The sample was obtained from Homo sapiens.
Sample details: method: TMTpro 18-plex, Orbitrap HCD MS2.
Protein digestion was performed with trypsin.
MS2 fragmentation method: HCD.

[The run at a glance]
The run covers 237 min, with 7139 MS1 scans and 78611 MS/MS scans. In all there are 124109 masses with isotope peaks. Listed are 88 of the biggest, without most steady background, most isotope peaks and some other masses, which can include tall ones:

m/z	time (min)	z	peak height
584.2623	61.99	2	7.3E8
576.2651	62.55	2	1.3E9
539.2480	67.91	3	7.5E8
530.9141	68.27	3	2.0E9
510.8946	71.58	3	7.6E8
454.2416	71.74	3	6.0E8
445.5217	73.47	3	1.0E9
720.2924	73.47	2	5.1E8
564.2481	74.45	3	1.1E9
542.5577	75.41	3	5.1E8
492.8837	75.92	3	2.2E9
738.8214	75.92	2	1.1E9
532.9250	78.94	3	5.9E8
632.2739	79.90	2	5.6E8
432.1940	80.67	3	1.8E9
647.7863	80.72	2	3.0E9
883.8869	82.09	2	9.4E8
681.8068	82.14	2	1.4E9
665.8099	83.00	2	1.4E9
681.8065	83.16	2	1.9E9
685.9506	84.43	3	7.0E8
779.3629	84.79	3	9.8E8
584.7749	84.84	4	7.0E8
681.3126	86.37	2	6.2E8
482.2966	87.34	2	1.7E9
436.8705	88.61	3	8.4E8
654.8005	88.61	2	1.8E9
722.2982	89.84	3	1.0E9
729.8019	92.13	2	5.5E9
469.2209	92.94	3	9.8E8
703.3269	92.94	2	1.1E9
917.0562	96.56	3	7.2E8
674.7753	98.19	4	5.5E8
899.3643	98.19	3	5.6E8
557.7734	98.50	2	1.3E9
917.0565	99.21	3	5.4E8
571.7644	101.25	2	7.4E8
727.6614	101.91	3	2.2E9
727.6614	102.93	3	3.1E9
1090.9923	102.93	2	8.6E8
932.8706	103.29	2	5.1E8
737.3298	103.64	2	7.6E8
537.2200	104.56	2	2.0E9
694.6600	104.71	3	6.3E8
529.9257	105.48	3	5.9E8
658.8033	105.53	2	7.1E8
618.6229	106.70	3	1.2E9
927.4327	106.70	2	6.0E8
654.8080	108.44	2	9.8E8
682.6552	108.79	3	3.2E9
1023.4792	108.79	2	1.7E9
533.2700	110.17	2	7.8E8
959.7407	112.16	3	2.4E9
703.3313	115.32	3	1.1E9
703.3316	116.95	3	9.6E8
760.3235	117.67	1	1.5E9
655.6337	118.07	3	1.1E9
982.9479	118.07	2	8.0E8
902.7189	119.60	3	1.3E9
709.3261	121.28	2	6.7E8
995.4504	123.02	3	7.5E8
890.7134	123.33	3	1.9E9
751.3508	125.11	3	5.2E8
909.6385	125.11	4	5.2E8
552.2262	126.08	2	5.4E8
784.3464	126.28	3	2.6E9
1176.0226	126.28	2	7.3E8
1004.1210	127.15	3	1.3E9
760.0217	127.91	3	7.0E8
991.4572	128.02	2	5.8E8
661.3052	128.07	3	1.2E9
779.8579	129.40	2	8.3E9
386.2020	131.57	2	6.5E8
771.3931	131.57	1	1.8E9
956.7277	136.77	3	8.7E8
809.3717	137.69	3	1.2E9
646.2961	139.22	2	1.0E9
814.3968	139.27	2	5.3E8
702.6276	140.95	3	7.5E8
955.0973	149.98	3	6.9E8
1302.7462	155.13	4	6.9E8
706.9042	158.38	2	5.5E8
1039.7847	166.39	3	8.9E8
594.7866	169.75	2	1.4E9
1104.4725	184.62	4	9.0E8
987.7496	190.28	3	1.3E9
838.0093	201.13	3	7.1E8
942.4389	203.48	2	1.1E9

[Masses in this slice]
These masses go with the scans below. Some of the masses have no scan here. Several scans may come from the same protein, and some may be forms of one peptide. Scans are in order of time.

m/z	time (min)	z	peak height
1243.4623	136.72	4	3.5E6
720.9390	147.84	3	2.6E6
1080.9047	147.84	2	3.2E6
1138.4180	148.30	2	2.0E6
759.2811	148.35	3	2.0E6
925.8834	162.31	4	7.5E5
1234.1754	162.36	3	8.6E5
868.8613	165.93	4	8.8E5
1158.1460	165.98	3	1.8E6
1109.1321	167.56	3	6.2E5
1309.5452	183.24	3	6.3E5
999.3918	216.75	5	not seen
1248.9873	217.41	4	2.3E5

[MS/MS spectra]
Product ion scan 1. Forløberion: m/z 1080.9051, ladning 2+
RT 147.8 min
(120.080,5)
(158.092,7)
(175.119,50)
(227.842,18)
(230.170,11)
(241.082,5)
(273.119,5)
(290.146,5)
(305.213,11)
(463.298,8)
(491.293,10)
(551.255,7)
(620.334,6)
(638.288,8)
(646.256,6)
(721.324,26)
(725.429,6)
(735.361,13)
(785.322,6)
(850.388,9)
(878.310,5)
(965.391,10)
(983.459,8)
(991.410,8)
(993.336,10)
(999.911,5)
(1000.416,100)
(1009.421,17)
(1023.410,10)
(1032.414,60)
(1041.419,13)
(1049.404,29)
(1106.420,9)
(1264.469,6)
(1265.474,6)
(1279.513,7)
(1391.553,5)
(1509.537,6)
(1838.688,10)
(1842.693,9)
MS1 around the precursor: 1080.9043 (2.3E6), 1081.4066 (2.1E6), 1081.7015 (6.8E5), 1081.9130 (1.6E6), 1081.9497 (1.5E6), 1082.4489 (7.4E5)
Peptide call: [TMTpro]-WEDDS[Phospho]DEDM[Oxidation]SNFDR (99%)
Marked peaks:
- y1, 175.119
- y6-CH4SO, 721.324
- b3, 735.361
- intact tag, 305.213
- b1, 491.293
- y8-CH4SO, 965.391
- b4, 850.388
- y5, 638.288
- a1, 463.298
- y1-NH3, 158.092
- y4, 551.255
- b2, 620.334
- y6, 785.322
- y2-NH3, 273.119
- y2, 290.146
- imm F, 120.080

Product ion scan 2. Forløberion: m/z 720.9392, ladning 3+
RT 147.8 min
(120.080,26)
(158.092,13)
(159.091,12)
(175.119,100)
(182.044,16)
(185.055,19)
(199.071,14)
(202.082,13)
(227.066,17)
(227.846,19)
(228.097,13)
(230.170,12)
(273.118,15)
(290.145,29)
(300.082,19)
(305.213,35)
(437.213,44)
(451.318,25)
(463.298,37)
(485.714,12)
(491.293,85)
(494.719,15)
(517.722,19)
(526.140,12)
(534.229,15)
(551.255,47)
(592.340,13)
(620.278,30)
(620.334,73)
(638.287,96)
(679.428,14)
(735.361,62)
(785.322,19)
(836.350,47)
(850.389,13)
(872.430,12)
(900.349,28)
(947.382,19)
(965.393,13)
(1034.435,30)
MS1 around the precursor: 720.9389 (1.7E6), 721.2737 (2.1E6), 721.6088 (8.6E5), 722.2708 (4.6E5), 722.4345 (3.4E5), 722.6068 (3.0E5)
Same neutral mass as scan 1, in a different charge state and at about the same time. The peaks in common include scan 1's b2, b3, b4, y1, y2, y4, y5 and y6.
Peptide call: [TMTpro]-WEDDS[Phospho]DEDM[Oxidation]SNFDR (99%)
Marked peaks:
- y1, 175.119
- y5, 638.287
- b1, 491.293
- b2, 620.334
- b3, 735.361
- y7-CH4SO, 836.350
- y4, 551.255
- y3, 437.213
- a1, 463.298
- intact tag, 305.213
- y5-H2O, 620.278
- b6-H3PO4, 1034.435
- y2, 290.145
- y7, 900.349
- imm F, 120.080
- y6, 785.322
- y4-NH3, 534.229
- y2-NH3, 273.118
- a2, 592.340
- b4, 850.389
- y1-NH3, 158.092
- SN internal, 202.082
- y8-CH4SO, 965.393
- imm W, 159.091

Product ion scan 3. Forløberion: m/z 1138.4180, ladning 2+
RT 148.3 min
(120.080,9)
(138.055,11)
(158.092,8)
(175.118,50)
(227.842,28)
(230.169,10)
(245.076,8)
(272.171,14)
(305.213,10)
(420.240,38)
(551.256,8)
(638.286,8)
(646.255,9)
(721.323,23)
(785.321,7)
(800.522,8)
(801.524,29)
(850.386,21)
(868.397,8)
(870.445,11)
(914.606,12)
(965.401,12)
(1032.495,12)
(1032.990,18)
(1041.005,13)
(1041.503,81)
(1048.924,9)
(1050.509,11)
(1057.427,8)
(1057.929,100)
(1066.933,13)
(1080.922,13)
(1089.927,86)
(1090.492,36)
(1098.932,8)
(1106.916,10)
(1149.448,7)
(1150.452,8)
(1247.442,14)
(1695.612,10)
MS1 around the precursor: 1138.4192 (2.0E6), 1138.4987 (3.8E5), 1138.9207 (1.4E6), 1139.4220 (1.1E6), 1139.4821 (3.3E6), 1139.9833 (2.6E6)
Compared with scan 2, the neutral mass is about 115.03 Da heavier. Recurring here: that scan's y1, y4, y5 and y6. Shifted by that mass: scan 2's b3 to 850.386 (b4 here).
Peptide call: [TMTpro]-DWEDDS[Phospho]DEDM[Oxidation]SNFDR (99%)
Marked peaks:
- y1, 175.118
- b1, 420.240
- y6-CH4SO, 721.323
- b4, 850.386
- b7, 1247.442
- intact tag, 305.213
- imm F, 120.080
- y4, 551.256
- y5, 638.286
- y1-NH3, 158.092
- y6, 785.321

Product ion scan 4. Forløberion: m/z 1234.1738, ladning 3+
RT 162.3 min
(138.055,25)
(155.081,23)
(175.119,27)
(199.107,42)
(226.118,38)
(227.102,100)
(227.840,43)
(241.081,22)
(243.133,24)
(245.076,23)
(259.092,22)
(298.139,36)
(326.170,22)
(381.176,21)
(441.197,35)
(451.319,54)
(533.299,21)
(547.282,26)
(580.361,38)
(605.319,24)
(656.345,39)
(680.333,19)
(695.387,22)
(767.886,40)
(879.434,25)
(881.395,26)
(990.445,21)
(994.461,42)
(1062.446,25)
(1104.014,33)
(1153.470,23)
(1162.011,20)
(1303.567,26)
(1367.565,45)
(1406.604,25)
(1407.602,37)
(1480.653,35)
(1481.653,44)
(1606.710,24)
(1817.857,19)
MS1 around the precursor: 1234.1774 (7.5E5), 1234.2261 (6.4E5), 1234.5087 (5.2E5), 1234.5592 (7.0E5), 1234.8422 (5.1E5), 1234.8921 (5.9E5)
Peptide call: [TMTpro]-NNM[Oxidation]GGDEDVDLPEVDGADDDSQDS[Phospho]DDEK[TMTpro] (90%)
Marked peaks:
- y1, 451.319
- b10, 1367.565
- b11 iso1, 1481.653
- y6-H3PO4, 994.461
- y2, 580.361
- b11, 1480.653
- PEVD internal, 441.197
- b10-CH4SO, 1303.567
- y5-H3PO4, 879.434
- b8, 1153.470
- y3, 695.387
- DLP internal, 326.170
- b2, 533.299
- b3, 680.333

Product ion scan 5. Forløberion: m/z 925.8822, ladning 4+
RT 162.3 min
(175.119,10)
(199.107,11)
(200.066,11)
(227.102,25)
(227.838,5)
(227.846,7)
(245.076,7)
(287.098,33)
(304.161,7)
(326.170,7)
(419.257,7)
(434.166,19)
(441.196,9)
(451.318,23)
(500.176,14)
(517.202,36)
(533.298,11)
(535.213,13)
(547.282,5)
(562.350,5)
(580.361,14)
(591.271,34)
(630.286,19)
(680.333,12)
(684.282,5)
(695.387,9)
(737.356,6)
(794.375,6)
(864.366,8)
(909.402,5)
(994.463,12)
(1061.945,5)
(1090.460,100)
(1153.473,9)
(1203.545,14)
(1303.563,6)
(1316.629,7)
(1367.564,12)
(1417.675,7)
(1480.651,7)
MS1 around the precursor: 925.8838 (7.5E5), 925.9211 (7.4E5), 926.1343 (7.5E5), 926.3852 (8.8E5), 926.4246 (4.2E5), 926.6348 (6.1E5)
Same neutral mass as scan 4, at another charge and at about the same time. Shared peaks include that scan's b2, b3, b8, b10, b11, y1, y2 and y3.
Peptide call: [TMTpro]-NNM[Oxidation]GGDEDVDLPEVDGADDDSQDS[Phospho]DDEK[TMTpro] (80%); alternatively [TMTpro]-NNM[Oxidation]GGDEDVDLPEVDGADDDS[Phospho]QDSDDEK[TMTpro] (10%)
Marked peaks for the leading candidate:
- y1, 451.318
- y2, 580.361
- b10, 1367.564
- b3, 680.333
- y6-H3PO4, 994.463
- b2, 533.298
- PEVD internal, 441.196
- b8, 1153.473
- y3, 695.387
- b11, 1480.651
- DLP internal, 326.170
- b1, 419.257
- b10-CH4SO, 1303.563
- b5, 794.375
- b4, 737.356
- y2-H2O, 562.350
- y17-H3PO4++, 1061.945
- b6, 909.402

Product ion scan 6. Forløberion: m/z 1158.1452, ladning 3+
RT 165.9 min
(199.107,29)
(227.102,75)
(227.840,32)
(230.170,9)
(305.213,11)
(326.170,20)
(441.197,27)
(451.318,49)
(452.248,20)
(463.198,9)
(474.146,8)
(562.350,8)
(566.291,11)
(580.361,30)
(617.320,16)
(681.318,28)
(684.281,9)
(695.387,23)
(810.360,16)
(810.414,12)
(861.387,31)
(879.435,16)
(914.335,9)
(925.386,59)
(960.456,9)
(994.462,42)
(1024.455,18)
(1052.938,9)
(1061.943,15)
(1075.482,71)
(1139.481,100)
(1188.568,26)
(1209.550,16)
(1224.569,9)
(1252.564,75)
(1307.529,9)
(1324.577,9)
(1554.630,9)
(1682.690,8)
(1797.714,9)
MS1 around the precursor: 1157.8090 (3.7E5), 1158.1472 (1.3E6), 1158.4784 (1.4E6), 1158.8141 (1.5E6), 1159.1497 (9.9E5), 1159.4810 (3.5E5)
Relative to scan 4, this peptide measures about 228.09 Da lighter. Shared peaks include scan 4's y1, y2 and y3. Moved by the same mass: that scan's b3 to 452.248 (b1 here), b8 to 925.386 (b6 here), b10 to 1139.481 (b8 here), b11 to 1252.564 (b9 here).
Peptide call: [TMTpro]-M[Oxidation]GGDEDVDLPEVDGADDDSQDS[Phospho]DDEK[TMTpro] (99%)
Marked peaks:
- b8, 1139.481
- b9, 1252.564
- PE internal, 227.102
- b8-CH4SO, 1075.482
- b6, 925.386
- y1, 451.318
- y6-H3PO4, 994.462
- b6-CH4SO, 861.387
- y2, 580.361
- PE-CO internal, 199.107
- b4, 681.318
- PEVD internal, 441.197
- b9-CH4SO, 1188.568
- y3, 695.387
- DLP internal, 326.170
- b1, 452.248
- b7, 1024.455
- y5-H3PO4, 879.435
- b5, 810.360
- b4-CH4SO, 617.320
- y8-H3PO4, 1209.550
- y17-H3PO4++, 1061.943
- y4, 810.414
- intact tag, 305.213
- b3, 566.291
- y9-H3PO4, 1324.577
- a9, 1224.569
- b7-CH4SO, 960.456
- y8, 1307.529
- y11-H3PO4, 1554.630
- y14-H3PO4, 1797.714
- y2-H2O, 562.350
- y13-H3PO4, 1682.690

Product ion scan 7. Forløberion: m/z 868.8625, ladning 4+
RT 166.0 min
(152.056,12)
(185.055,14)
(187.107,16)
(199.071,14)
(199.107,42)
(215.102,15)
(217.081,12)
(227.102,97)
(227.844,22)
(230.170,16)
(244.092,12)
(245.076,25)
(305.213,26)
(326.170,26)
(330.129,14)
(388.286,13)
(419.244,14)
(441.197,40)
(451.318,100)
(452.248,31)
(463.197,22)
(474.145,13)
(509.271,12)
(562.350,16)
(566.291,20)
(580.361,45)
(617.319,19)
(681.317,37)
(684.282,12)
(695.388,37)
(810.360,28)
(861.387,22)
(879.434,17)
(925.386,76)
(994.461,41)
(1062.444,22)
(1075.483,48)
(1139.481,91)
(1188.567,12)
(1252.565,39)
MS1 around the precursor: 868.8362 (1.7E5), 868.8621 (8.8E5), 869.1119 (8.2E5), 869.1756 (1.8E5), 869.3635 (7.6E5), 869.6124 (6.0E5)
Same neutral mass as scan 6, in a different charge state and at about the same time. Shared peaks include scan 6's b4, b5, b6, b8, b9, y1, y2 and y3.
Peptide call: [TMTpro]-M[Oxidation]GGDEDVDLPEVDGADDDSQDS[Phospho]DDEK[TMTpro] (98%)
Marked peaks:
- y1, 451.318
- PE internal, 227.102
- b8, 1139.481
- b6, 925.386
- b8-CH4SO, 1075.483
- y2, 580.361
- PE-CO internal, 199.107
- y6-H3PO4, 994.461
- PEVD internal, 441.197
- b9, 1252.565
- b4, 681.317
- y3, 695.388
- b1, 452.248
- b5, 810.360
- intact tag, 305.213
- DLP internal, 326.170
- DE internal, 245.076
- b6-CH4SO, 861.387
- b3, 566.291
- b4-CH4SO, 617.319
- y5-H3PO4, 879.434
- y2-H2O, 562.350
- DV-CO internal, 187.107
- DV internal, 215.102
- DVD internal, 330.129
- QD internal, 244.092
- b9-CH4SO, 1188.567
- DE-CO internal, 217.081
- b2, 509.271

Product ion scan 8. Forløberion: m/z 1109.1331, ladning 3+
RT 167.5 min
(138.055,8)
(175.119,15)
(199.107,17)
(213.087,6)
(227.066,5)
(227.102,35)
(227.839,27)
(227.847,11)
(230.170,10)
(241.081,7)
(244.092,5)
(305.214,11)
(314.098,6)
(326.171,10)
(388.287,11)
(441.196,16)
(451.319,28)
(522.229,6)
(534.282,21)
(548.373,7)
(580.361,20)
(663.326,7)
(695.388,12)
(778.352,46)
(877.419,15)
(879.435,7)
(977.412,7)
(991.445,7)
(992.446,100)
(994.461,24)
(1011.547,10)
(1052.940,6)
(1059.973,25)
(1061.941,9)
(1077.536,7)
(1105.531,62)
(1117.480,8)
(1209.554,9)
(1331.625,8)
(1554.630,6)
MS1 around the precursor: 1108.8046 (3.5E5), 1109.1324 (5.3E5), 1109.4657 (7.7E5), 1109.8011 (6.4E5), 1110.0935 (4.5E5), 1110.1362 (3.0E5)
Compared with scan 6, the neutral mass is about 147.04 Da lighter. Shared peaks include scan 6's y1, y2 and y3. Shifted by that mass: that scan's b4 to 534.282 (b3 here), b5 to 663.326 (b4 here), b6 to 778.352 (b5 here), b7 to 877.419 (b6 here), b8 to 992.446 (b7 here).
Peptide call: [TMTpro]-GGDEDVDLPEVDGADDDSQDS[Phospho]DDEK[TMTpro] (99%)
Marked peaks:
- b7, 992.446
- b8, 1105.531
- b5, 778.352
- PE internal, 227.102
- y1, 451.319
- y6-H3PO4, 994.461
- b3, 534.282
- y2, 580.361
- PE-CO internal, 199.107
- PEVD internal, 441.196
- b6, 877.419
- y3, 695.388
- intact tag, 305.214
- DLP internal, 326.171
- y17-H3PO4++, 1061.941
- y8-H3PO4, 1209.554
- b10, 1331.625
- y5-H3PO4, 879.435
- a8, 1077.536
- b4, 663.326
- y5, 977.412
- y11-H3PO4, 1554.630
- QD internal, 244.092

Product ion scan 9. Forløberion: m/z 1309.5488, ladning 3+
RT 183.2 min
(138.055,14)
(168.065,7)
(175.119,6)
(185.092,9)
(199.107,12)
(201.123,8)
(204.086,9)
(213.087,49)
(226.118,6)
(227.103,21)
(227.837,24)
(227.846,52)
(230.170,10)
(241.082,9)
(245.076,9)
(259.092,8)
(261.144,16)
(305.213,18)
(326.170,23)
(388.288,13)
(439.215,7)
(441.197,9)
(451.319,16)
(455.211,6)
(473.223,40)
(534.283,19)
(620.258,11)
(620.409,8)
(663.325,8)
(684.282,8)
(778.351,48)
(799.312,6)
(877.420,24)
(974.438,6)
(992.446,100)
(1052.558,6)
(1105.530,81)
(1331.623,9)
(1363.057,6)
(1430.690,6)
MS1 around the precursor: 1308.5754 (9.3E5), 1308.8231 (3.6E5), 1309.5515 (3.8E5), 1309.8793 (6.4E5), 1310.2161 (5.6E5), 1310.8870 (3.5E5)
Relative to scan 8, this peptide measures about 601.25 Da heavier. Recurring here: that scan's b3, b4, b5, b6, b7, b8 and b10. Shifted by that mass: that scan's y1 to 1052.558 (y6 here).
Peptide call: [TMTpro]-GGDEDVDLPEVDGADDDSQDS[Phospho]DDEK[TMTpro]M[Oxidation]PDLE (50%); alternatively [TMTpro]-GGDEDVDLPEVDGADDDS[Phospho]QDSDDEK[TMTpro]M[Oxidation]PDLE (40%)
Marked peaks for the leading candidate:
- b7, 992.446
- b8, 1105.530
- PD internal, 213.087
- b5, 778.351
- y4, 473.223
- b6, 877.420
- DLP internal, 326.170
- PE internal, 227.103
- b3, 534.283
- intact tag, 305.213
- y2, 261.144
- PE-CO internal, 199.107
- y5, 620.258
- b10, 1331.623
- PD-CO internal, 185.092
- DE internal, 245.076
- PEVD internal, 441.197
- b4, 663.325
- y4-H2O, 455.211
- y6, 1052.558
- b11, 1430.690
- b7-H2O, 974.438

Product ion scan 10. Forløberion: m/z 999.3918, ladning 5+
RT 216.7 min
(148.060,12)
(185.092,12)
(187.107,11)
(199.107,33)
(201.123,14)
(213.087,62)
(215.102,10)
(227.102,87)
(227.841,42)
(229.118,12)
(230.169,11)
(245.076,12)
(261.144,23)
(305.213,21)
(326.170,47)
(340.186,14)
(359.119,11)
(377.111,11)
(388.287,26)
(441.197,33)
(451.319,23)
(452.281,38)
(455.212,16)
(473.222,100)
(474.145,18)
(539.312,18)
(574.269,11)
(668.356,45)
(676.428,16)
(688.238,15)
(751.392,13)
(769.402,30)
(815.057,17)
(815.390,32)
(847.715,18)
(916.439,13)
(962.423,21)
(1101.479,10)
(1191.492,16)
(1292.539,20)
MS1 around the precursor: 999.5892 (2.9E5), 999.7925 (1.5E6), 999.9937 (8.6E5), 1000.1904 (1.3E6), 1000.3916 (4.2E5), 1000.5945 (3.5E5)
Peptide call: [TMTpro]-FSEM[Oxidation]MNN[Deamidated]MGGDEDVDLPEVDGADDDS[Phospho]QDS[Phospho]DDEK[TMTpro]MPDLE via the M+1 peak (25%); alternatively [TMTpro]-FSEM[Oxidation]MN[Deamidated]NMGGDEDVDLPEVDGADDDS[Phospho]QDS[Phospho]DDEK[TMTpro]MPDLE via the M+1 peak (20%); alternatively [TMTpro]-FSEM[Oxidation]MNNMGGDEDVDLPEVDGADDDS[Phospho]Q[Deamidated]DS[Phospho]DDEK[TMTpro]MPDLE via the M+1 peak (10%); alternatively another sequence or form (45%)
Marked peaks for the leading candidate:
- y4, 473.222
- DLP internal, 326.170
- b3, 668.356
- b1, 452.281
- PEVD internal, 441.197
- b4, 815.390
- y2, 261.144
- intact tag, 305.213
- b2, 539.312
- y4-H2O, 455.212
- LPE internal, 340.186
- b4-CH4SO, 751.392
- y1, 148.060
- GGDE internal, 359.119

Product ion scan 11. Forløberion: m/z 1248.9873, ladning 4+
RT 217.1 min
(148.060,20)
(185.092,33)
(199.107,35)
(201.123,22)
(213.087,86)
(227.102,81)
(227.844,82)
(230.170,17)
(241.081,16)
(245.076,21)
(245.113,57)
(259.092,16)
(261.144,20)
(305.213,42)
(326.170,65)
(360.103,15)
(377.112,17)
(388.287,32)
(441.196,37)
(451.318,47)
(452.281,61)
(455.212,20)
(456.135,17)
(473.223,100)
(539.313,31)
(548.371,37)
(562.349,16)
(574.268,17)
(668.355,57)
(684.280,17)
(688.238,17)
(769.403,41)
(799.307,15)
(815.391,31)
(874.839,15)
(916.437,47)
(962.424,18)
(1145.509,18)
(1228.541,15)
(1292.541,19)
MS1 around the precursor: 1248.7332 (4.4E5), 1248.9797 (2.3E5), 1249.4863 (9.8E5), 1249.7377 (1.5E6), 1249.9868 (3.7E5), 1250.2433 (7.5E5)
Peptide call: [TMTpro]-FSEM[Oxidation]MNNMGGDEDVDLPEVDGADDDS[Phospho]QDS[Phospho]DDEK[TMTpro]MPDLE via the M+2 peak (50%); alternatively another sequence or form (50%)
Marked peaks:
- y4, 473.223
- DLP internal, 326.170
- b1, 452.281
- b3, 668.355
- intact tag, 305.213
- PEVD internal, 441.196
- b4, 815.391
- b2, 539.313
- y2, 261.144
- y1, 148.060
- y4-H2O, 455.212
- DED internal, 360.103

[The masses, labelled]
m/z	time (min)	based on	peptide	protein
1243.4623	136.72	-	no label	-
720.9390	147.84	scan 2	[TMTpro]-WEDDS[Phospho]DEDM[Oxidation]SNFDR	PTGES3
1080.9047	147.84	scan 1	[TMTpro]-WEDDS[Phospho]DEDM[Oxidation]SNFDR	PTGES3
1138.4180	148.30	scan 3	[TMTpro]-DWEDDS[Phospho]DEDM[Oxidation]SNFDR	PTGES3
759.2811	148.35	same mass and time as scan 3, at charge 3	[TMTpro]-DWEDDS[Phospho]DEDM[Oxidation]SNFDR	PTGES3
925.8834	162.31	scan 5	[TMTpro]-NNM[Oxidation]GGDEDVDLPEVDGADDDSQDS[Phospho]DDEK[TMTpro] (site uncertain)	PTGES3
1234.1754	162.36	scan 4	[TMTpro]-NNM[Oxidation]GGDEDVDLPEVDGADDDSQDS[Phospho]DDEK[TMTpro]	PTGES3
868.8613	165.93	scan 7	[TMTpro]-M[Oxidation]GGDEDVDLPEVDGADDDSQDS[Phospho]DDEK[TMTpro]	PTGES3
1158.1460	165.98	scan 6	[TMTpro]-M[Oxidation]GGDEDVDLPEVDGADDDSQDS[Phospho]DDEK[TMTpro]	PTGES3
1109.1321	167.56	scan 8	[TMTpro]-GGDEDVDLPEVDGADDDSQDS[Phospho]DDEK[TMTpro]	PTGES3
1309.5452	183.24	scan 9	[TMTpro]-GGDEDVDLPEVDGADDDSQDS[Phospho]DDEK[TMTpro]M[Oxidation]PDLE (site uncertain)	PTGES3
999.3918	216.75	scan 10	[TMTpro]-FSEM[Oxidation]MNN[Deamidated]MGGDEDVDLPEVDGADDDS[Phospho]QDS[Phospho]DDEK[TMTpro]MPDLE via the M+1 peak (only a guess)	PTGES3, if the peptide is right
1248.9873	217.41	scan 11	[TMTpro]-FSEM[Oxidation]MNNMGGDEDVDLPEVDGADDDS[Phospho]QDS[Phospho]DDEK[TMTpro]MPDLE via the M+2 peak (uncertain)	PTGES3, if the peptide is right

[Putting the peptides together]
- Scans 1, 2, 3, 4, 5, 6, 7, 8 and 9: 6 peptides of Prostaglandin E synthase 3 (PTGES3, Q15185). These scans cover residues 108-122 and 128-160 of its 160 residues. Scans 10 and 11 may belong here too.